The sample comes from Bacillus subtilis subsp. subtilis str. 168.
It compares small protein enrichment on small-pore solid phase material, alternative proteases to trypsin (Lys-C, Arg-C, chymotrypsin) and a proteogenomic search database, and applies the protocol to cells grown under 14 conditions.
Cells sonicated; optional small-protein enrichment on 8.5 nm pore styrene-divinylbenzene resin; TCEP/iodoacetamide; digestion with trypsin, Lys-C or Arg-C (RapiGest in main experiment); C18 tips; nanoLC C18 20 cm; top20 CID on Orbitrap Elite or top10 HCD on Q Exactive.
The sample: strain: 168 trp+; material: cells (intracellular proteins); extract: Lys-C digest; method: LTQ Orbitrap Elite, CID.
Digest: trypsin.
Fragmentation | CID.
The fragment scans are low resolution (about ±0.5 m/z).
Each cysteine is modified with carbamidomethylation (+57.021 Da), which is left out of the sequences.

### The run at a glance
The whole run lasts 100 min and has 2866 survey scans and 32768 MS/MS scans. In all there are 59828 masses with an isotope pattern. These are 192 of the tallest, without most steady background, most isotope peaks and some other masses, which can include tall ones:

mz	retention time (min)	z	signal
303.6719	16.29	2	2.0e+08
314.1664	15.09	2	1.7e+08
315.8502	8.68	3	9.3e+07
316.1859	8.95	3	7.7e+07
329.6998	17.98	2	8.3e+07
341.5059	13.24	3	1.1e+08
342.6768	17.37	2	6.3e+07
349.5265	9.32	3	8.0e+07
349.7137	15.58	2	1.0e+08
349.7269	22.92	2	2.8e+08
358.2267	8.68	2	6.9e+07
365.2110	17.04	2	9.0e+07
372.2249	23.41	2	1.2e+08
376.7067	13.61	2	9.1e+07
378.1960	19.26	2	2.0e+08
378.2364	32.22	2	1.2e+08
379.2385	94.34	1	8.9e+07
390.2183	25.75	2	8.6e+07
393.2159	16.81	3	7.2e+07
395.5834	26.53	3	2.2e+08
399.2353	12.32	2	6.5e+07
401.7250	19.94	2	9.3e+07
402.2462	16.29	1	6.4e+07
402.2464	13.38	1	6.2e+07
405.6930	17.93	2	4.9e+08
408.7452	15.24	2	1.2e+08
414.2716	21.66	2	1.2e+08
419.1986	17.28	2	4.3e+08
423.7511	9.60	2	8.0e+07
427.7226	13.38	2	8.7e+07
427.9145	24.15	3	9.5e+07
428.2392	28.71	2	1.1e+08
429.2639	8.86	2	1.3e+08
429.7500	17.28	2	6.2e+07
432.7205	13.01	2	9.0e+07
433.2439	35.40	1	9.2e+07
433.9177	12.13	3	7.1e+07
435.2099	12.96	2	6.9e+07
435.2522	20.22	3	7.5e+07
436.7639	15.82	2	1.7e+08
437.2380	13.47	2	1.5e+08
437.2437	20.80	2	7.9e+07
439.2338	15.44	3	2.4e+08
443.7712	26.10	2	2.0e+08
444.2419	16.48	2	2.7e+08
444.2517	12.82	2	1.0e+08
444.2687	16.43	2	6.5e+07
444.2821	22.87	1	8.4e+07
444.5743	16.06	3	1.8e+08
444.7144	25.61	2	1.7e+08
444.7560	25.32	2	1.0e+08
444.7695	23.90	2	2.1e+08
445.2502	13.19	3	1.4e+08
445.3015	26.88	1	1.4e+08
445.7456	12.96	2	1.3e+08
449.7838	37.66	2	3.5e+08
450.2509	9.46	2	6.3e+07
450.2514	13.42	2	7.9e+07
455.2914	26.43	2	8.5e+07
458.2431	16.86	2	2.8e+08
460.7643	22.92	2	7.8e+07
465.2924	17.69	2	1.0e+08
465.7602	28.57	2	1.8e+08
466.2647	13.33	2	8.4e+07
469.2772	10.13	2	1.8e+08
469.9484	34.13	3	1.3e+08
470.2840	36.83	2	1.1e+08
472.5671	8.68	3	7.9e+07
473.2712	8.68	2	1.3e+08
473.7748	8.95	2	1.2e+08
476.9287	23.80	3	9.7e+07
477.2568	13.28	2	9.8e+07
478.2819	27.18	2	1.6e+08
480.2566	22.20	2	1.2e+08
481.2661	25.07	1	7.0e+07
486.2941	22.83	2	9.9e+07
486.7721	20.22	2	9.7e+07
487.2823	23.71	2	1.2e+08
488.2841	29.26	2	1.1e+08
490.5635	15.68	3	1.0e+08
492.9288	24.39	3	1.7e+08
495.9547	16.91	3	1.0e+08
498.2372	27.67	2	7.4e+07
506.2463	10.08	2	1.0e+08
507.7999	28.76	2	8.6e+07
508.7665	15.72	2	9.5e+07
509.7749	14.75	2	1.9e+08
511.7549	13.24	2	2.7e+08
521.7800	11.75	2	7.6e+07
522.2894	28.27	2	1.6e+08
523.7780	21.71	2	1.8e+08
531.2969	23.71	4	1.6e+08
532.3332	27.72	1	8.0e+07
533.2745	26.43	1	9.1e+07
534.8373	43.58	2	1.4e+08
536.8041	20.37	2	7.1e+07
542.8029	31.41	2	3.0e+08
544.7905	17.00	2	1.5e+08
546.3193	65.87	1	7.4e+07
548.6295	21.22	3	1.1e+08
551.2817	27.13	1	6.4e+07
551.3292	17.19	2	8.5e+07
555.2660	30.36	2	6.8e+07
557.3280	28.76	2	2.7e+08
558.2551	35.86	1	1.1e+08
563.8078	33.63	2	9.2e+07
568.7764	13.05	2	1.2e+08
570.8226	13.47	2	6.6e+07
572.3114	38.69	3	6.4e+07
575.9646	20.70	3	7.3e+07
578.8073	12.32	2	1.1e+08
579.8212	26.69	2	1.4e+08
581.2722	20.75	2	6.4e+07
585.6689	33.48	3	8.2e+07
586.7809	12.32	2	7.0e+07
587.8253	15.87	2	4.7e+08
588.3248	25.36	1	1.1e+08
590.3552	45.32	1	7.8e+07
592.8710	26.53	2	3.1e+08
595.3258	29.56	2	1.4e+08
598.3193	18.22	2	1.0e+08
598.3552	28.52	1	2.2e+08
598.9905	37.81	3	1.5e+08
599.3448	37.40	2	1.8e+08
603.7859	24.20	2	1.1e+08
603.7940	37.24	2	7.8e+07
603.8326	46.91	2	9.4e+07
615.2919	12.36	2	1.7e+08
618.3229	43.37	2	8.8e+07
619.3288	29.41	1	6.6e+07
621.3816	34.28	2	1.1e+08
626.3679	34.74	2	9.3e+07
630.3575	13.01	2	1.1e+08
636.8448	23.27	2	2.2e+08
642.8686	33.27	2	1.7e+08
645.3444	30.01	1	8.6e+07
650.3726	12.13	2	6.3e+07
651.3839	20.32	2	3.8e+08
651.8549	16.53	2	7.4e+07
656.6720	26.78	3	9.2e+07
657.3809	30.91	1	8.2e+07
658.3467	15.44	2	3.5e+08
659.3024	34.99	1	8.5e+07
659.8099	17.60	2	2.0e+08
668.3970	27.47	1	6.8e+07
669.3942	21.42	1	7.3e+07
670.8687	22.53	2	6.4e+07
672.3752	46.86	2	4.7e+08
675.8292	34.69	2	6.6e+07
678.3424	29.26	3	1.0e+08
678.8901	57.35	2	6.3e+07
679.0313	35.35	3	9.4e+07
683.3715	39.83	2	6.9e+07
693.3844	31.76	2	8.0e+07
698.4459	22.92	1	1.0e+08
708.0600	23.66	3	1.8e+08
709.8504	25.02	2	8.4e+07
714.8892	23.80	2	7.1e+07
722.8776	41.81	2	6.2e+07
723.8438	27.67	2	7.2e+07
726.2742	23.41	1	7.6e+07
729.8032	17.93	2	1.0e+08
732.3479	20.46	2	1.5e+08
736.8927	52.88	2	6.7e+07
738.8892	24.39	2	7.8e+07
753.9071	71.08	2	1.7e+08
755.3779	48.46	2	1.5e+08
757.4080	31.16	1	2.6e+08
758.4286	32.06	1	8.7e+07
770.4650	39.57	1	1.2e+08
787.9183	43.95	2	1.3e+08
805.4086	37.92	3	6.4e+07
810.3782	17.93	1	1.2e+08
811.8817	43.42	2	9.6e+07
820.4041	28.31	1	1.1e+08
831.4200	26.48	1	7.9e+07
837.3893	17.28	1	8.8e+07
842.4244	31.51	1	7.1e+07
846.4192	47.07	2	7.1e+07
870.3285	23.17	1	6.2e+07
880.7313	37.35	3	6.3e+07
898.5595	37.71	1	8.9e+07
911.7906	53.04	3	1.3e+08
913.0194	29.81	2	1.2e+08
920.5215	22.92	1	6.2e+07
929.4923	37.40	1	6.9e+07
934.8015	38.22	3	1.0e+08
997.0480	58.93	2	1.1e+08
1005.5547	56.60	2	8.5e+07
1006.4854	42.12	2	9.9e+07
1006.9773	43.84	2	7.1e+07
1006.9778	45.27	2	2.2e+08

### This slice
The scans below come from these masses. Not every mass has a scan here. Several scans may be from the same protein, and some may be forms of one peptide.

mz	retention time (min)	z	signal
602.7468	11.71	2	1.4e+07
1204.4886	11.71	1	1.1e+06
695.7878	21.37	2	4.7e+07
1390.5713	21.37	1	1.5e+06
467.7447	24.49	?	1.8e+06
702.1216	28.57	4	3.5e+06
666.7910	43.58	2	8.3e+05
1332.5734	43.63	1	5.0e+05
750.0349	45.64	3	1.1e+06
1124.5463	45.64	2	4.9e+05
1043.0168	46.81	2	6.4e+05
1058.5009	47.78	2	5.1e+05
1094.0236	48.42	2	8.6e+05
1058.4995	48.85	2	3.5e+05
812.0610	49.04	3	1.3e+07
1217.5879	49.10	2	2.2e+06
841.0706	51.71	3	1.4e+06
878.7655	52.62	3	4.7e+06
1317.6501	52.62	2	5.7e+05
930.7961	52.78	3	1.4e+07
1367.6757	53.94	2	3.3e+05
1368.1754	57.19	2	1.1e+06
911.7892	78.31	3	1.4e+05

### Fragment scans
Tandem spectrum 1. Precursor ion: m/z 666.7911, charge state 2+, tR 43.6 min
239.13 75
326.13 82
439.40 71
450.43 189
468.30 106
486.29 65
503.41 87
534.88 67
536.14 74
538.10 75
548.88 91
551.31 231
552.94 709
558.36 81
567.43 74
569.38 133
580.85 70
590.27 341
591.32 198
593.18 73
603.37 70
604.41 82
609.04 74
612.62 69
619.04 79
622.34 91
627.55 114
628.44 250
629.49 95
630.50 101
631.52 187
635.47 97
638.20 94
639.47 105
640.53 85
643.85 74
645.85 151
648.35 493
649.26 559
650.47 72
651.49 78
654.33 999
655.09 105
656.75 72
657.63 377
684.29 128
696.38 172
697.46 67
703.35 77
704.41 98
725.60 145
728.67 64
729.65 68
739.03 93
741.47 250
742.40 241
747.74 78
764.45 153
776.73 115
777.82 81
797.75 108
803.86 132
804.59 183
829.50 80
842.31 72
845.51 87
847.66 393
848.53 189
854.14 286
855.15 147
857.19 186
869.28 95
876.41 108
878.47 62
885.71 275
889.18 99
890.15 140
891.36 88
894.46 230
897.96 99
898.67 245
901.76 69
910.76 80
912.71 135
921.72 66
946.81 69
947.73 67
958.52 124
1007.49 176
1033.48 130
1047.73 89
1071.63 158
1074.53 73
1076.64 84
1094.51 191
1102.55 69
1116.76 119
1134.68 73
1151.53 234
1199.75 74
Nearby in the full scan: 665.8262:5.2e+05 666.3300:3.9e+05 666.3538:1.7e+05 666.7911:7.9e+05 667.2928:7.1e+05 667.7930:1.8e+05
Candidates: {"VISWYDNESGY": "almost certain"}
Protein: Glyceraldehyde-3-phosphate dehydrogenase 1 (gapA, P09124)
Fragment ions: y2 = 239.13 | y3 = 326.13 | b4-H2O = 468.30 | b4 = 486.29 | y5 = 569.38 | b5 = 649.26 | precursor-H2O++ = 657.63 | y6 = 684.29 | b6 = 764.45 | b7 = 878.47 | b8 = 1007.49 | y8 = 1033.48 | b9 = 1094.51 | y9-H2O = 1102.55 | b10 = 1151.53

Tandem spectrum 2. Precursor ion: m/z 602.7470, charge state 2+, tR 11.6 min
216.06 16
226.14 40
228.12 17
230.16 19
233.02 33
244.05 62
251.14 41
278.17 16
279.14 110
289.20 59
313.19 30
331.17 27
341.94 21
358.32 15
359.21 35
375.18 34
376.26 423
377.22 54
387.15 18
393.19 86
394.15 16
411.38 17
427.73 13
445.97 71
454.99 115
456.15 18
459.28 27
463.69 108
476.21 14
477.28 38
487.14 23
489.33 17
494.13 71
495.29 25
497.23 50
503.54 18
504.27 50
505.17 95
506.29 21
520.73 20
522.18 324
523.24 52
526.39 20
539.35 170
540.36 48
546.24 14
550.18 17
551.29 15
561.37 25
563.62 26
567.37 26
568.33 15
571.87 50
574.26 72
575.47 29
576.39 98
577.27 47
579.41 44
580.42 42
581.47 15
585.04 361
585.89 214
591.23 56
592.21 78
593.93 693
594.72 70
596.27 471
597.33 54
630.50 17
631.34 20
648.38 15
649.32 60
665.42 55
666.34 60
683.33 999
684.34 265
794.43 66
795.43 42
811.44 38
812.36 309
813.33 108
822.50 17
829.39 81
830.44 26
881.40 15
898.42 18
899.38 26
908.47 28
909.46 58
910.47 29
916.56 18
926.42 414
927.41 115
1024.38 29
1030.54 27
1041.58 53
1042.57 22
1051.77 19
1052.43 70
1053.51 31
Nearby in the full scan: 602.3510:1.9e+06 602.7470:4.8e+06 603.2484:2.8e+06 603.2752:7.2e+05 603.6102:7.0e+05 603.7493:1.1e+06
Candidates: {"YDNESGYSNR": "almost certain"}
Protein: Glyceraldehyde-3-phosphate dehydrogenase 1 (gapA, P09124)
Fragment ions: a2 = 251.14 | b2 = 279.14 | y2 = 289.20 | y3-NH3 = 359.21 | b3-H2O = 375.18 | y3 = 376.26 | y3 13C = 377.22 | b3 = 393.19 | b3 13C = 394.15 | y8-H2O++ = 454.99 | y8++ = 463.69 | a4 = 494.13 | b4-H2O = 504.27 | b4-NH3 = 505.17 | b4-NH3 13C = 506.29 | b4 = 522.18 | b4 13C = 523.24 | y4 = 539.35 | y4 13C = 540.36 | b5-H2O = 591.23 | b5-NH3 = 592.21 | precursor-H2O++ = 593.93 | y5 = 596.27 | y5 13C = 597.33 | b6-NH3 = 649.32 | y6-H2O = 665.42 | y6 = 683.33 | y6 13C = 684.34 | y7-H2O = 794.43 | y7 = 812.36 | y7 13C = 813.33 | b7 = 829.39 | b7 13C = 830.44 | b8-NH3 = 899.38 | y8-H2O = 908.47 | y8-NH3 = 909.46 | y8-NH3 13C = 910.47 | y8 = 926.42 | y8 13C = 927.41 | y9-NH3 = 1024.38 | b9 = 1030.54

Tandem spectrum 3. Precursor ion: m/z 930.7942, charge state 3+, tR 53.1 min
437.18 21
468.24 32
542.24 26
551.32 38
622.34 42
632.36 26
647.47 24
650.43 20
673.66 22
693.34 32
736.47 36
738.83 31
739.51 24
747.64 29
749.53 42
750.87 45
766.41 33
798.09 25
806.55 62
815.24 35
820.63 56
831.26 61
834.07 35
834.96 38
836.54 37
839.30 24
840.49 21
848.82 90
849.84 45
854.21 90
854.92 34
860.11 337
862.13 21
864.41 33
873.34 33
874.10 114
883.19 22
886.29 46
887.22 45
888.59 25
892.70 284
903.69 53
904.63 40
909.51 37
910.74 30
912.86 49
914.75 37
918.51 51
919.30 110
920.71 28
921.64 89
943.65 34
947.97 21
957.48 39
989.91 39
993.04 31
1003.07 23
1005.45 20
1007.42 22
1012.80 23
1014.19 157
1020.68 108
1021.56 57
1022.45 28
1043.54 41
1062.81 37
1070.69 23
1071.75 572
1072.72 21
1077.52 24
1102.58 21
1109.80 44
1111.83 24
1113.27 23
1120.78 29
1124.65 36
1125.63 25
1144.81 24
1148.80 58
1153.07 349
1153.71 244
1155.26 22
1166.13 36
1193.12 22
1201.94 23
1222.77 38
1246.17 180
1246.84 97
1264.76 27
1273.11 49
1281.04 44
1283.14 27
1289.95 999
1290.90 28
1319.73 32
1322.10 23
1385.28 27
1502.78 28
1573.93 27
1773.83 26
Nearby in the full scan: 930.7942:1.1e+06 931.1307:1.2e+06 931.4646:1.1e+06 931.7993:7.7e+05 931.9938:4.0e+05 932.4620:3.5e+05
Candidates: none found

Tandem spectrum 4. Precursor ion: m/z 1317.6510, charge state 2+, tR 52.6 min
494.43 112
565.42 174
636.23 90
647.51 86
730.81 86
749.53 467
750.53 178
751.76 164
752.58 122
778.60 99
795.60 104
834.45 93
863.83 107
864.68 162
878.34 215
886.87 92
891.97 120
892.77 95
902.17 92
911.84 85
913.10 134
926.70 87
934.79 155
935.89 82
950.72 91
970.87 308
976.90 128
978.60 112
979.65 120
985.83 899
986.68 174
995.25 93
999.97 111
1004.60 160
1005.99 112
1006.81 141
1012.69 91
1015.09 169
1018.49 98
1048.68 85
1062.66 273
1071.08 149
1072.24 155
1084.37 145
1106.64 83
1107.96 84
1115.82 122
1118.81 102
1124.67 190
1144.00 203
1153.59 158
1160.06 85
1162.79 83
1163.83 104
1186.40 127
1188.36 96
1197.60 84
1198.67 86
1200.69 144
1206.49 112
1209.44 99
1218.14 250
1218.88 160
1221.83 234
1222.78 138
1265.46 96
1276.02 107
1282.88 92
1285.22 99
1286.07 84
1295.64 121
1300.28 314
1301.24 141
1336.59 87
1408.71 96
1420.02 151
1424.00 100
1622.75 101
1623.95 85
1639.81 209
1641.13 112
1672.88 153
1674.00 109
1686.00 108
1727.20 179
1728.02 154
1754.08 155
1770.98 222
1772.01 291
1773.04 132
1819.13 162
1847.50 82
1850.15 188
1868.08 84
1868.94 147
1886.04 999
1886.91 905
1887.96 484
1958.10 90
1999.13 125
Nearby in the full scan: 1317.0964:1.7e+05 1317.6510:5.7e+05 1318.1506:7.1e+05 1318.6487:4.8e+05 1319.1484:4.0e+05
Candidates: {"ISWYDNESGYSNRVVDLAAYIAK": "almost certain"}
Protein: Glyceraldehyde-3-phosphate dehydrogenase 1 (gapA, P09124)
Fragment ions: y4 = 494.43 | y5 = 565.42 | b5-H2O = 647.51 | y7 = 749.53 | y7 13C = 750.53 | y8 = 864.68 | b8-NH3 = 978.60 | y18++ = 985.83 | y10 = 1062.66 | y20++ = 1124.67 | b10-H2O = 1197.60 | b10-NH3 = 1198.67 | y11 = 1218.88 | y13 = 1420.02 | y15 = 1639.81 | y16 = 1727.20 | y16 13C = 1728.02 | b15 = 1770.98 | b15 13C = 1772.01 | b16-NH3 = 1868.94 | b16 = 1886.04 | b16 13C = 1886.91 | b17 = 1999.13

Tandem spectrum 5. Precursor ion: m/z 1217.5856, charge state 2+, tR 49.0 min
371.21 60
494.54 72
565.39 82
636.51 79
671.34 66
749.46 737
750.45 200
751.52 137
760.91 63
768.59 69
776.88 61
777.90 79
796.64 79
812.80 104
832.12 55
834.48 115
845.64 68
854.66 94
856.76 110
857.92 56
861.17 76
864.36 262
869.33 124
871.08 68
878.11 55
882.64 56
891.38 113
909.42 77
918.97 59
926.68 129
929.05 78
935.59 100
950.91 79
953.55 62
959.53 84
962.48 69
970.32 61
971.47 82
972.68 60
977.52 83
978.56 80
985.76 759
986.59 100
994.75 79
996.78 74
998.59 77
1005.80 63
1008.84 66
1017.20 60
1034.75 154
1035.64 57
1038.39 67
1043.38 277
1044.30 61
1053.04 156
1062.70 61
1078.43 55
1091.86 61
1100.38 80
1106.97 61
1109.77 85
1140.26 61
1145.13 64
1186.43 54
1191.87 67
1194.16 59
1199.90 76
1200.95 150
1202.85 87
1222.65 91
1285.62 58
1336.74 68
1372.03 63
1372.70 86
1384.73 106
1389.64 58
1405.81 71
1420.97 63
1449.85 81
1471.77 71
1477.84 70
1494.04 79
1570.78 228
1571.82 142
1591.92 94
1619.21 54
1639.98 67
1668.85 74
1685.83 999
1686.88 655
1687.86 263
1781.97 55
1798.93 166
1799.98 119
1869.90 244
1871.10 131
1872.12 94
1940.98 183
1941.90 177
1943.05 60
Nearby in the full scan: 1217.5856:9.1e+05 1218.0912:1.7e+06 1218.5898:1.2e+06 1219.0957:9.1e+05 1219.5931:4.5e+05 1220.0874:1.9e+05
Compared with scan 4, this peptide measures about 200.13 Da lighter. Recurring here: scan 4's y5, y7, y10, y15 and y18++. Moved by the same mass: scan 4's b15 to 1570.78 (b13 here), b16 to 1685.83 (b14 here), b17 to 1798.93 (b15 here).
Candidates: {"WYDNESGYSNRVVDLAAYIAK": "almost certain"}
Protein: Glyceraldehyde-3-phosphate dehydrogenase 1 (gapA, P09124)
Fragment ions: y5 = 565.39 | y6 = 636.51 | y7 = 749.46 | y7 13C = 750.45 | b7-H2O = 834.48 | b16++ = 935.59 | y18++ = 985.76 | y19++ = 1043.38 | y10 = 1062.70 | b11 = 1372.70 | b12 = 1471.77 | b13 = 1570.78 | b13 13C = 1571.82 | y15 = 1639.98 | b14-NH3 = 1668.85 | b14 = 1685.83 | b14 13C = 1686.88 | b15-NH3 = 1781.97 | b15 = 1798.93 | b15 13C = 1799.98 | b16 = 1869.90 | b17 = 1940.98 | b17 13C = 1941.90

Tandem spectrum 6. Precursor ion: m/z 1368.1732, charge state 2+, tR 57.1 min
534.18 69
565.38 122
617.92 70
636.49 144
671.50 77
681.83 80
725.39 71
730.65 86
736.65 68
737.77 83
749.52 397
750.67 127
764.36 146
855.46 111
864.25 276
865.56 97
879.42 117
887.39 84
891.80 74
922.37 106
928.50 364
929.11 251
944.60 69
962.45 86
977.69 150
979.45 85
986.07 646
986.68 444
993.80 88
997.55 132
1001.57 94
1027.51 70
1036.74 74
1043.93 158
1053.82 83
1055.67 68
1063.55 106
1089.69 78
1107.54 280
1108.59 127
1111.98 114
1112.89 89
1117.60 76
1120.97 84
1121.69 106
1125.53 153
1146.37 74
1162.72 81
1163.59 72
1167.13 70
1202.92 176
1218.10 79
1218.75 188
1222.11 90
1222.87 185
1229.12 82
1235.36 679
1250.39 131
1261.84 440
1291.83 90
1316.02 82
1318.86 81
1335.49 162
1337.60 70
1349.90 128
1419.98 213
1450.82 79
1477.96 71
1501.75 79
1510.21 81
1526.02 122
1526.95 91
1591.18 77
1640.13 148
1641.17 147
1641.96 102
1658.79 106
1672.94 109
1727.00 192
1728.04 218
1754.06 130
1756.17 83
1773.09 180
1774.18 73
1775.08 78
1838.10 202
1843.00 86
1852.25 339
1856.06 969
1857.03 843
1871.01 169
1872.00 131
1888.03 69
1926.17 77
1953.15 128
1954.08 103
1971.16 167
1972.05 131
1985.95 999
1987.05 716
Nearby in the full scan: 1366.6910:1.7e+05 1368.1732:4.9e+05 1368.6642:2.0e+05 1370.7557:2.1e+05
Candidates: {"VISWYDN[+0.9840]ESGYSNRVVDLAAYIAK selected as M+1": "highly likely"}
Protein: Glyceraldehyde-3-phosphate dehydrogenase 1 (gapA, P09124)
Fragment ions: y5 = 565.38 | y6 = 636.49 | y7 = 749.52 | y7 13C = 750.67 | b6 = 764.36 | y16++ = 864.25 | b7 = 879.42 | y17++ = 928.50 | y18++ = 986.07 | y21++ = 1218.10 | y11 = 1218.75 | y22++ = 1261.84 | y13 = 1419.98 | b14 = 1672.94 | y16 = 1727.00 | y16 13C = 1728.04 | y17 = 1856.06 | y17 13C = 1857.03 | b16 = 1871.01 | b16 13C = 1872.00 | y18 = 1971.16 | y18 13C = 1972.05 | b17 = 1985.95 | b17 13C = 1987.05

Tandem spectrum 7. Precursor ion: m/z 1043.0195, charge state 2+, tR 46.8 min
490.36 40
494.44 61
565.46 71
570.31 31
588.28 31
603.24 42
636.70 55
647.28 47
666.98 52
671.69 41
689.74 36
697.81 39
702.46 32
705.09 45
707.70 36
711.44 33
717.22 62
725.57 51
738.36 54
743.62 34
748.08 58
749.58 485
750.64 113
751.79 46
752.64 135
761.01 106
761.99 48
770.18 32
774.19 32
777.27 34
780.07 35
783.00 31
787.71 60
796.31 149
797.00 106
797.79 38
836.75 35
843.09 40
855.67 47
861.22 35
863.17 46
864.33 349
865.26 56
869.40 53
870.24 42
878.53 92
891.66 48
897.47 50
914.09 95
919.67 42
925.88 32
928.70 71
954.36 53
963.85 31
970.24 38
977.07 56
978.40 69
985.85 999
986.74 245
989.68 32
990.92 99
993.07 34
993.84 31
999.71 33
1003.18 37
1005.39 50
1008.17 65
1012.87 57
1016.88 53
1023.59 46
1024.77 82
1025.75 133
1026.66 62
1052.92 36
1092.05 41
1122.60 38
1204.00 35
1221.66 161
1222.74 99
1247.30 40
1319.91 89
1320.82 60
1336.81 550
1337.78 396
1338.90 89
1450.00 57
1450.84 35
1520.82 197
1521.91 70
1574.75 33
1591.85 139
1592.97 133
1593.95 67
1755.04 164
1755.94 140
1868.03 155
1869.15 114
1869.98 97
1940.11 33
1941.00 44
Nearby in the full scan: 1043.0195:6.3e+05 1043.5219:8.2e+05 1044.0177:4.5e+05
Against scan 5, this peptide measures about 349.13 Da lighter. The peaks in common include that scan's y5, y7 and y18++. Shifted by that mass: scan 5's b11 to 1023.59 (b9 here), b12 to 1122.60 (b10 here), b13 to 1221.66 (b11 here), b14 to 1336.81 (b12 here), b16 to 1520.82 (b14 here).
Candidates: {"DNESGYSNRVVDLAAYIAK": "almost certain"}
Protein: Glyceraldehyde-3-phosphate dehydrogenase 1 (gapA, P09124)
Fragment ions: y4 = 494.44 | y5 = 565.46 | y12++ = 666.98 | y7 = 749.58 | y7 13C = 750.64 | b14++ = 761.01 | y16++ = 864.33 | y17++ = 928.70 | y18++ = 985.85 | b9 = 1023.59 | b10 = 1122.60 | b11 = 1221.66 | b11 13C = 1222.74 | b12 = 1336.81 | b12 13C = 1337.78 | b14 = 1520.82 | b14 13C = 1521.91 | b15-NH3 = 1574.75 | b15 = 1591.85 | b15 13C = 1592.97 | b16 = 1755.04 | b16 13C = 1755.94 | b17 = 1868.03 | b17 13C = 1869.15

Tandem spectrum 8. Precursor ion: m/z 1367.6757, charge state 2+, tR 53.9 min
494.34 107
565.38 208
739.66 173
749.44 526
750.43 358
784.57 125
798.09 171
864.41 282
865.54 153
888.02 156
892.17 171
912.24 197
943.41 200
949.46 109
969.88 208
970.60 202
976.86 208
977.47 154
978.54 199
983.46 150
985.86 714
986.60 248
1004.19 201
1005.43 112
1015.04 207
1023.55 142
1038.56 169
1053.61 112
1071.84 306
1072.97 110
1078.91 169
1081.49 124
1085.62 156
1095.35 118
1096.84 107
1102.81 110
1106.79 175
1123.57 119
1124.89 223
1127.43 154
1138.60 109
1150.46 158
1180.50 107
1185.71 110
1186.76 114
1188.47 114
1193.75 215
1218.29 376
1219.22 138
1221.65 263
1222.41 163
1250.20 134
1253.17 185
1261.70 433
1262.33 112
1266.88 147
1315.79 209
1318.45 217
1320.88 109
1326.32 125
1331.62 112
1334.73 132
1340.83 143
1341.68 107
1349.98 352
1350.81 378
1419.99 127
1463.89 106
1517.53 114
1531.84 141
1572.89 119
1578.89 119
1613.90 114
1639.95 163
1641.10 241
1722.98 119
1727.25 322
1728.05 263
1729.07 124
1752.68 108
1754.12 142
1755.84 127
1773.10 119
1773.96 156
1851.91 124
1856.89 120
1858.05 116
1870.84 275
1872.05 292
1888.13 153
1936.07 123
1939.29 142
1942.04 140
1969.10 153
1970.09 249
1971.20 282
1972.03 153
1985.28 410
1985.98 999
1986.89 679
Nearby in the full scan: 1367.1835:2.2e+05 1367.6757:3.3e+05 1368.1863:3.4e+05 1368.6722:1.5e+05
Candidates: {"VISWYDN[+0.9840]ESGYSNRVVDLAAYIAK": "about even", "VISWYDNESGYSN[+0.9840]RVVDLAAYIAK": "less likely"}
The peaks do not settle the modification site.
Protein: Glyceraldehyde-3-phosphate dehydrogenase 1 (gapA, P09124), if the peptide is right
Fragment ions, taking the likeliest candidate: y4 = 494.34 | y5 = 565.38 | y7 = 749.44 | y8 = 864.41 | y8 13C = 865.54 | y18++ = 985.86 | b9 = 1095.35 | y21++ = 1218.29 | y22++ = 1261.70 | y12-NH3 or b11 = 1315.79 | y23++ = 1318.45 | y13 = 1419.99 | y15 = 1639.95 | y16 = 1727.25 | y16 13C = 1728.05 | b16 = 1870.84 | b17 = 1985.98 | b17 13C = 1986.89

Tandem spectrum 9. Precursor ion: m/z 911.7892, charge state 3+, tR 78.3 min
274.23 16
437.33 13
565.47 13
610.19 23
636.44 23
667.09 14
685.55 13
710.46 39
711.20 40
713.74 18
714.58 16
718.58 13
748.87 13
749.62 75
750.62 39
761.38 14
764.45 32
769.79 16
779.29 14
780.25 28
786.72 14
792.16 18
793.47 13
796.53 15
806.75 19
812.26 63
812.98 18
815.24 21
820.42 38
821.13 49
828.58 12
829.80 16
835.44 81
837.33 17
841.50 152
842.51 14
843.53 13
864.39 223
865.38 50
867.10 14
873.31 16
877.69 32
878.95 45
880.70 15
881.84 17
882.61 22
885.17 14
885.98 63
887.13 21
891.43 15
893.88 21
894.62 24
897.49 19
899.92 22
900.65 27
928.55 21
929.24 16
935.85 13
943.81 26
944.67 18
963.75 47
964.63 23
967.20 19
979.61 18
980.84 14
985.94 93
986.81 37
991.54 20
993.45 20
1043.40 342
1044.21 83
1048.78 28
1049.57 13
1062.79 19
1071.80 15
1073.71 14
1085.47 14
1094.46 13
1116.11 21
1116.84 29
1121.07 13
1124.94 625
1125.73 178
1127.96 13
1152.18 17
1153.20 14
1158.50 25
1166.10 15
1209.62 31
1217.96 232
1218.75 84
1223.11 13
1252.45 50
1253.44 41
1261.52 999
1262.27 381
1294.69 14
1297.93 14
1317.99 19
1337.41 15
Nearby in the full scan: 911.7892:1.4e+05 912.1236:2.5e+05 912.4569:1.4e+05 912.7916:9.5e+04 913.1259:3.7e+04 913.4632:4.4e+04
Relative to scan 4, this peptide measures about 99.06 Da heavier. Recurring here: scan 4's y18++ and y20++. Shifted by that mass: scan 4's y8 to 963.75 (y9 here).
Candidates: {"VISWYDNESGYSNRVVDLAAYIAK": "almost certain"}
Protein: Glyceraldehyde-3-phosphate dehydrogenase 1 (gapA, P09124)
Fragment ions: y6 = 636.44 | y13++ = 710.46 | b6 = 764.45 | y15++ = 820.42 | y22-H2O+++ = 835.44 | y22+++ = 841.50 | y8 or y16++ = 864.39 | b15++ = 885.98 | y17++ = 928.55 | y9 = 963.75 | y9 13C = 964.63 | y18++ = 985.94 | y19++ = 1043.40 | y20++ = 1124.94 | y21++ = 1217.96 | y22++ = 1261.52

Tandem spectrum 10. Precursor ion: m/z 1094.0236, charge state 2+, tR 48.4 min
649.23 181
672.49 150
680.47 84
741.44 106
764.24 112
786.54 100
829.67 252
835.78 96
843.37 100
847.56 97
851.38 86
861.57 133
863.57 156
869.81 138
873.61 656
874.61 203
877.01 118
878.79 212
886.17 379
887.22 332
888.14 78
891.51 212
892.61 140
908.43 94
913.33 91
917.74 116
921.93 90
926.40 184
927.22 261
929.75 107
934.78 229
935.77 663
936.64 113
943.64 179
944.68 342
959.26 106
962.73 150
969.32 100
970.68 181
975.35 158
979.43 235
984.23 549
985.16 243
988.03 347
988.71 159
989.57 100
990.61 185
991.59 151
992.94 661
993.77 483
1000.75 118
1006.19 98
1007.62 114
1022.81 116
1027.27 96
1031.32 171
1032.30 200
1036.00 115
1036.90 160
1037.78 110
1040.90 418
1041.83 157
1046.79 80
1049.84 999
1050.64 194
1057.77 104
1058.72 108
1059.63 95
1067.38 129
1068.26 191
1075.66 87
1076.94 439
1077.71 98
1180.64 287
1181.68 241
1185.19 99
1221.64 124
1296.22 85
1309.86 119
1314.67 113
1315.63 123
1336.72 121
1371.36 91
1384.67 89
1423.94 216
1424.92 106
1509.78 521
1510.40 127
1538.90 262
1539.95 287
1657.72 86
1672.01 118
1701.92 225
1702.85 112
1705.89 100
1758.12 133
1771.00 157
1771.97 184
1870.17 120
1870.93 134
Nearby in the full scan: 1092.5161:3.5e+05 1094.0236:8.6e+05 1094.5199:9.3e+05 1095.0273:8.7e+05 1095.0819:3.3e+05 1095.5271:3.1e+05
Relative to scan 9, this peptide measures about 546.31 Da lighter. Shared peaks include that scan's b15++. Shifted by that mass, divided by the ion's charge: scan 9's y21++ to 944.68 (y16++ here), y22++ to 988.03 (y17++ here).
Candidates: {"VISWYDNESGYSNRVVDLA": "almost certain"}
Protein: Glyceraldehyde-3-phosphate dehydrogenase 1 (gapA, P09124)
Fragment ions: y6 = 672.49 | y7 = 786.54 | b7-NH3 = 861.57 | y8 = 873.61 | y8 13C = 874.61 | b15++ = 886.17 | b16++ or y16-H2O++ = 935.77 | y16++ = 944.68 | y17++ = 988.03 | b8-NH3 = 990.61 | b17++ = 992.94 | b8 = 1007.62 | b18++ = 1049.84 | y11 = 1180.64 | y11 13C = 1181.68 | y12 = 1309.86 | b11 = 1314.67 | b12-NH3 = 1384.67 | y13 = 1423.94 | y13 13C = 1424.92 | y14 = 1538.90 | y14 13C = 1539.95 | b14 = 1672.01 | y15 = 1701.92 | y15 13C = 1702.85 | b15 = 1771.00 | b15 13C = 1771.97

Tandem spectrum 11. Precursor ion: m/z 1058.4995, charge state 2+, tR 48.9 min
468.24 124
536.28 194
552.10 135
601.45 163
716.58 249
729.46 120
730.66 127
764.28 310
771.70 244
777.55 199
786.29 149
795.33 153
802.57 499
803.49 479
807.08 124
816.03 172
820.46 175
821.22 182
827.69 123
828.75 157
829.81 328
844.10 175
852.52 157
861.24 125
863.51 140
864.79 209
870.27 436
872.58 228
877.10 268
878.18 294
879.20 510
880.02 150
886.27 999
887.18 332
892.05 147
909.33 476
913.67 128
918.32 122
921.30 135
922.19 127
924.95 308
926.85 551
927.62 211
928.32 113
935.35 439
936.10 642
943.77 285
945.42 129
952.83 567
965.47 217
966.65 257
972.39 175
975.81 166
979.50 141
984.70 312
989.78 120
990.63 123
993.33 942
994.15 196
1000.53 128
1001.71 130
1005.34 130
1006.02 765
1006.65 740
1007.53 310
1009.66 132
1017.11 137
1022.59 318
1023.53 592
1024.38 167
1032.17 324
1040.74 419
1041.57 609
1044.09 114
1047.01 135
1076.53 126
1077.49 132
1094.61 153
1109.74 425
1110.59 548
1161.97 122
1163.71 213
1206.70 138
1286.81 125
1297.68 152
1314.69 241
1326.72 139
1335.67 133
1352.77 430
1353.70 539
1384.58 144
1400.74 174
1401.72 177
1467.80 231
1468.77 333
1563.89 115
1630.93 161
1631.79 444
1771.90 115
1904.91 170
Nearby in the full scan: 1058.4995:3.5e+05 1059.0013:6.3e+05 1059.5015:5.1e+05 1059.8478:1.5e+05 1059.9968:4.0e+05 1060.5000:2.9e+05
Relative to scan 10, the neutral mass is about 71.05 Da lighter. Shared peaks include that scan's b11, b15++ and b17++. Shifted by that mass: that scan's y6 to 601.45 (y5 here), y8 to 802.57 (y7 here), y11 to 1109.74 (y10 here), y13 to 1352.77 (y12 here), y14 to 1467.80 (y13 here).
Candidates: {"VISWYDNESGYSNRVVDL": "almost certain"}
Protein: Glyceraldehyde-3-phosphate dehydrogenase 1 (gapA, P09124)
Fragment ions: b4-H2O = 468.24 | y5 = 601.45 | b6 = 764.28 | y7 = 802.57 | y14++ = 816.03 | b15++ = 886.27 | y15++ = 909.33 | y16++ = 952.83 | y8 = 965.47 | a8 = 979.50 | b8-NH3 = 990.63 | b17++ = 993.33 | y9 = 1022.59 | b9-H2O = 1076.53 | b9-NH3 = 1077.49 | b9 = 1094.61 | y10 = 1109.74 | b11-NH3 = 1297.68 | b11 = 1314.69 | y12-NH3 = 1335.67 | y12 = 1352.77 | b12-NH3 = 1384.58 | b12 = 1401.72 | y13 = 1467.80 | y14 = 1630.93

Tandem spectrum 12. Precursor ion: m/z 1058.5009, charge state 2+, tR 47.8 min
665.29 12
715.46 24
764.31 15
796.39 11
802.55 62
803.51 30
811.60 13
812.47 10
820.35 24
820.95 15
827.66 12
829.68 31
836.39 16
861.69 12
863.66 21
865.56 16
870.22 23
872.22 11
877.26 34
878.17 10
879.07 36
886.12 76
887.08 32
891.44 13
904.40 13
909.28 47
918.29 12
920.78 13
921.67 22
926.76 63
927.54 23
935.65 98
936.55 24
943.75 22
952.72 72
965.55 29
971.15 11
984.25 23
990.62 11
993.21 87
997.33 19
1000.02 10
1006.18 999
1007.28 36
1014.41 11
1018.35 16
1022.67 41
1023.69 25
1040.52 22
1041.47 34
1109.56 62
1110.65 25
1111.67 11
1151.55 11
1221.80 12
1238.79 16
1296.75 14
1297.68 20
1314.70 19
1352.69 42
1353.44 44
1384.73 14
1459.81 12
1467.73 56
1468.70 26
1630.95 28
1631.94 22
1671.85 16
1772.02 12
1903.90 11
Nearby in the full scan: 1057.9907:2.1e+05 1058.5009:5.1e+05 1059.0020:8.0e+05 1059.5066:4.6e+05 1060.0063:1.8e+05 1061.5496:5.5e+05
The same precursor as scan 11. Shared peaks include that scan's y7, y8, y9, y10, y12, y13, y14 and y16++.
Candidates: {"VISWYDNESGYSNRVVDL": "almost certain"}
Protein: Glyceraldehyde-3-phosphate dehydrogenase 1 (gapA, P09124)
Fragment ions: y6 = 715.46 | y7 = 802.55 | y7 13C = 803.51 | b16++ = 935.65 | y16++ = 952.72 | y8 = 965.55 | b17++ = 993.21 | y9 = 1022.67 | y9 13C = 1023.69 | y10 = 1109.56 | y10 13C = 1110.65 | b11-NH3 = 1297.68 | y12 = 1352.69 | y13 = 1467.73 | y13 13C = 1468.70 | y14 = 1630.95 | y14 13C = 1631.94

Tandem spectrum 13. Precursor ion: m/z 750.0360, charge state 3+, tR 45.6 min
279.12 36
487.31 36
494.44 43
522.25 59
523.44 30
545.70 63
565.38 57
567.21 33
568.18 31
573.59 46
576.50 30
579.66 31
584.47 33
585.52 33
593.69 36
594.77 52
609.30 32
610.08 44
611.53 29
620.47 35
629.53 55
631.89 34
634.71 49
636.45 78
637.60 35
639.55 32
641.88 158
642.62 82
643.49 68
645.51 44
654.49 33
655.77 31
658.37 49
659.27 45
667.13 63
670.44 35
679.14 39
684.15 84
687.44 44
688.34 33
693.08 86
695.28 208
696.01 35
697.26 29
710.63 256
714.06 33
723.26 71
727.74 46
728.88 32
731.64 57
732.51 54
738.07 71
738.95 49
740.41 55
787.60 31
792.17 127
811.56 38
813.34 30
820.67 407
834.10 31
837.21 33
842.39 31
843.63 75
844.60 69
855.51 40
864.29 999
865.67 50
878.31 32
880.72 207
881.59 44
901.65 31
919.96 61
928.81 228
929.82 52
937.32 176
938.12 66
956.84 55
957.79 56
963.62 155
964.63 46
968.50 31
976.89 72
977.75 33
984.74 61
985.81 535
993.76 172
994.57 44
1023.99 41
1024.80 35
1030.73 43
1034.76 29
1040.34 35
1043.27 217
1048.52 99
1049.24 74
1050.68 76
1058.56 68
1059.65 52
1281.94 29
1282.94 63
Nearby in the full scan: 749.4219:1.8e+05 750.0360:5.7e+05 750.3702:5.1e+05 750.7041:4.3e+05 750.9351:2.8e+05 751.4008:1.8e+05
Compared with scan 7, this peptide measures about 163.06 Da heavier. The peaks in common include that scan's y4, y5, y17++ and y18++.
Candidates: {"YDNESGYSNRVVDLAAYIAK": "almost certain"}
Protein: Glyceraldehyde-3-phosphate dehydrogenase 1 (gapA, P09124)
Fragment ions: b2 = 279.12 | y4 = 494.44 | b4 = 522.25 | y5 = 565.38 | b5 = 609.30 | y6 = 636.45 | y6 13C = 637.60 | b12++ = 693.08 | y13++ = 710.63 | y14++ = 792.17 | y15++ = 820.67 | y16++ or y8 = 864.29 | y17++ = 928.81 | y9 = 963.62 | y9 13C = 964.63 | y18++ = 985.81 | y19++ = 1043.27

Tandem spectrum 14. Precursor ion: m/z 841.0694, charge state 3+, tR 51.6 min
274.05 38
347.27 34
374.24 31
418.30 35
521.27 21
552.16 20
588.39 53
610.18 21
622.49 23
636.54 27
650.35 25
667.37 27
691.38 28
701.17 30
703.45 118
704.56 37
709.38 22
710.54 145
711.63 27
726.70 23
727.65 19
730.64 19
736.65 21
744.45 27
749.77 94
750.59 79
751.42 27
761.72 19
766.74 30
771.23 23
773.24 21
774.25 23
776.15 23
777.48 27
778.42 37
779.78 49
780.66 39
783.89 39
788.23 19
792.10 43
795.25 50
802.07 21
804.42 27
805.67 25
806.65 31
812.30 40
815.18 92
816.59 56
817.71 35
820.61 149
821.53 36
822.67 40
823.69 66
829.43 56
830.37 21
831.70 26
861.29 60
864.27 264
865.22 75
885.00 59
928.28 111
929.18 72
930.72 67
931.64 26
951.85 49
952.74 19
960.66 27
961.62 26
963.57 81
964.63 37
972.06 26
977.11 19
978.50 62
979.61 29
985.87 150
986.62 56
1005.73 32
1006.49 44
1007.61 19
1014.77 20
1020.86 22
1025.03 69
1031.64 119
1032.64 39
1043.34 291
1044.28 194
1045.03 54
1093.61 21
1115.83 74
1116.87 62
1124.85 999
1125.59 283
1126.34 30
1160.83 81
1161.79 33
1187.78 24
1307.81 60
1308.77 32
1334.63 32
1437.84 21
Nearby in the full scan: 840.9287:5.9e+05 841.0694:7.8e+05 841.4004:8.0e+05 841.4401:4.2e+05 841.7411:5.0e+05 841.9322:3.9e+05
Compared with scan 9, this peptide measures about 212.16 Da lighter. Shared peaks include that scan's y9, y13++, y17++, y18++, y19++ and y20++. Moved by the same mass: that scan's b6 to 552.16 (b4 here).
Candidates: {"SWYDNESGYSNRVVDLAAYIAK": "almost certain"}
Protein: Glyceraldehyde-3-phosphate dehydrogenase 1 (gapA, P09124)
Fragment ions: b2 = 274.05 | b4 = 552.16 | y13++ = 710.54 | y14++ = 792.10 | b6 = 795.25 | y15++ or b14-H2O++ = 820.61 | y17++ = 928.28 | y9 = 963.57 | y9 13C = 964.63 | y18++ = 985.87 | y19++ = 1043.34 | y20++ = 1124.85

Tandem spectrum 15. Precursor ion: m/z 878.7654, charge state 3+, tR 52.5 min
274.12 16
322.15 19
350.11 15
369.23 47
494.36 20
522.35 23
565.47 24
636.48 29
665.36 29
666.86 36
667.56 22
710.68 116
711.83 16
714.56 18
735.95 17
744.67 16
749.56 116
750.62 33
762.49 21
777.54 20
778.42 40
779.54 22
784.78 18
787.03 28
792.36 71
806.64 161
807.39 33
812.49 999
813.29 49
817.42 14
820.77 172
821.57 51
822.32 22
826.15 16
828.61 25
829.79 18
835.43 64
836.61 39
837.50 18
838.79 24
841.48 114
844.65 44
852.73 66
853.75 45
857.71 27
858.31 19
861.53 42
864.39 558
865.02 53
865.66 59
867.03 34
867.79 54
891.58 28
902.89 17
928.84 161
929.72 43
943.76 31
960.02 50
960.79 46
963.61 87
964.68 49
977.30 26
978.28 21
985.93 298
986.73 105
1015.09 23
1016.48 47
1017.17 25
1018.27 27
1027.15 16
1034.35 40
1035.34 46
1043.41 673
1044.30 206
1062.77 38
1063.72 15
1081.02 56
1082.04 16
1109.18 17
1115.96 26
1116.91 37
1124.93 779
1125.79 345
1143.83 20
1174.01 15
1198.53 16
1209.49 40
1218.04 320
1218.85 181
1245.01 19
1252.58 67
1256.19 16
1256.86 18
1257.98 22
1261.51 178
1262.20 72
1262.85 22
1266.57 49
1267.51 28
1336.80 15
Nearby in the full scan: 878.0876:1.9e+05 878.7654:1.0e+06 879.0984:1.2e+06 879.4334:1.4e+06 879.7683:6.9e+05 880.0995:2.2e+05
Same neutral mass as scan 4, at another charge and at about the same time. Recurring here: that scan's y5, y7, y10, y18++ and y20++.
Candidates: {"ISWYDNESGYSNRVVDLAAYIAK": "almost certain"}
Protein: Glyceraldehyde-3-phosphate dehydrogenase 1 (gapA, P09124)
Fragment ions: b3-H2O = 369.23 | y5 = 565.47 | y6 = 636.48 | b5 = 665.36 | y13++ = 710.68 | y7 = 749.56 | y7 13C = 750.62 | b13++ = 787.03 | y21+++ = 812.49 | y15++ = 820.77 | y22+++ = 841.48 | y8 or y16++ = 864.39 | y17++ = 928.84 | y9 = 963.61 | y9 13C = 964.68 | y18++ = 985.93 | y19++ = 1043.41 | y10 = 1062.77 | y10 13C = 1063.72 | y20++ = 1124.93 | y21++ = 1218.04 | y22++ = 1261.51

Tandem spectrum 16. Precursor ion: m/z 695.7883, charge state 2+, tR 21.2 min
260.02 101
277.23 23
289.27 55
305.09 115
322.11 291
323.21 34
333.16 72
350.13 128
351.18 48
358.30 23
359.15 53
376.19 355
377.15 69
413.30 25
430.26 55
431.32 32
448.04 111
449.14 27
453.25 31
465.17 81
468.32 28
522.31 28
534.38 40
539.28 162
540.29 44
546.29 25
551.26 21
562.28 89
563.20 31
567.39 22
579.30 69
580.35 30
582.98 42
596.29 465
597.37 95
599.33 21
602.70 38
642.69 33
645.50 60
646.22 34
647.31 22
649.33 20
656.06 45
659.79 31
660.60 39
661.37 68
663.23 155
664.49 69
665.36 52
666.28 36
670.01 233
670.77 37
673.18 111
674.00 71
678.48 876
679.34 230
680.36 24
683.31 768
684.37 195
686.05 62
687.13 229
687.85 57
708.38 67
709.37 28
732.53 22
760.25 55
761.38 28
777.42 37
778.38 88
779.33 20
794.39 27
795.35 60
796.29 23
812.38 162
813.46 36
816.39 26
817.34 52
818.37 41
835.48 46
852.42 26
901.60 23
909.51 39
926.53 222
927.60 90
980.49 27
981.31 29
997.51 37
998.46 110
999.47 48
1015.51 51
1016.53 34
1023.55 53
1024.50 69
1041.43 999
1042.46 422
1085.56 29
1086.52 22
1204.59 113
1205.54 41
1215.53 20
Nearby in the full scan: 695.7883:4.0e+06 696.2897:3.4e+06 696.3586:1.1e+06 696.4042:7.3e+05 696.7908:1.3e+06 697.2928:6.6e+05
Compared with scan 2, the neutral mass is about 186.08 Da heavier. Shared peaks include scan 2's y2, y3, y4, y5, y6, y7 and y8. Moved by the same mass: that scan's b2 to 465.17 (b3 here), b4 to 708.38 (b5 here), b7 to 1015.51 (b8 here).
Candidates: {"WYDNESGYSNR": "almost certain"}
Protein: Glyceraldehyde-3-phosphate dehydrogenase 1 (gapA, P09124)
Fragment ions: y2 = 289.27 | a2 = 322.11 | b2 = 350.13 | y3-NH3 = 359.15 | y3 = 376.19 | y3 13C = 377.15 | b3 = 465.17 | y4 = 539.28 | y4 13C = 540.29 | a4 = 551.26 | b4-NH3 = 562.28 | b4-NH3 13C = 563.20 | y5 = 596.29 | y5 13C = 597.37 | y6 = 683.31 | y6 13C = 684.37 | precursor-H2O++ = 687.13 | b5 = 708.38 | b5 13C = 709.37 | y7-H2O = 794.39 | y7 = 812.38 | y7 13C = 813.46 | b7 = 852.42 | y8 = 926.53 | y8 13C = 927.60 | b8-NH3 = 998.46 | b8-NH3 13C = 999.47 | b8 = 1015.51 | b8 13C = 1016.53 | y9 = 1041.43 | y9 13C = 1042.46 | y10 = 1204.59 | y10 13C = 1205.54

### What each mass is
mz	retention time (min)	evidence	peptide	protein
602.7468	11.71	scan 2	YDNESGYSNR	gapA
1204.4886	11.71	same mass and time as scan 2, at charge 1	YDNESGYSNR	gapA
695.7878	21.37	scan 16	WYDNESGYSNR	gapA
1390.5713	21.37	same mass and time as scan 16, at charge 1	WYDNESGYSNR	gapA
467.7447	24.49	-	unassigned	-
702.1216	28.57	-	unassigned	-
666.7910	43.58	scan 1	VISWYDNESGY	gapA
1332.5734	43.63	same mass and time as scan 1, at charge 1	VISWYDNESGY	gapA
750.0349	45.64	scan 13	YDNESGYSNRVVDLAAYIAK	gapA
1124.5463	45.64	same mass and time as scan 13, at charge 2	YDNESGYSNRVVDLAAYIAK	gapA
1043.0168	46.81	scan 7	DNESGYSNRVVDLAAYIAK	gapA
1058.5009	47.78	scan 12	VISWYDNESGYSNRVVDL	gapA
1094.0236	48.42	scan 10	VISWYDNESGYSNRVVDLA	gapA
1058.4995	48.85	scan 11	VISWYDNESGYSNRVVDL	gapA
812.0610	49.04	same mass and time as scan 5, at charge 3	WYDNESGYSNRVVDLAAYIAK	gapA
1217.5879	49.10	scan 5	WYDNESGYSNRVVDLAAYIAK	gapA
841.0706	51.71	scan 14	SWYDNESGYSNRVVDLAAYIAK	gapA
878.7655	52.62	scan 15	ISWYDNESGYSNRVVDLAAYIAK	gapA
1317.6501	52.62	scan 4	ISWYDNESGYSNRVVDLAAYIAK	gapA
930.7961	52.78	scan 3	unassigned	-
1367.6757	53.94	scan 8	VISWYDN[+0.9840]ESGYSNRVVDLAAYIAK (only a guess)	gapA, if the peptide is right
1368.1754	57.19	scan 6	VISWYDN[+0.9840]ESGYSNRVVDLAAYIAK selected as M+1	gapA
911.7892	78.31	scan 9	VISWYDNESGYSNRVVDLAAYIAK	gapA

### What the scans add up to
- Scans 1, 2, 4, 5, 6, 7, 9, 10, 11, 12, 13, 14, 15 and 16: 11 peptides of Glyceraldehyde-3-phosphate dehydrogenase 1 (gapA, P09124). These scans cover residues 309-332 of its 335 residues. Scan 8 may belong here too.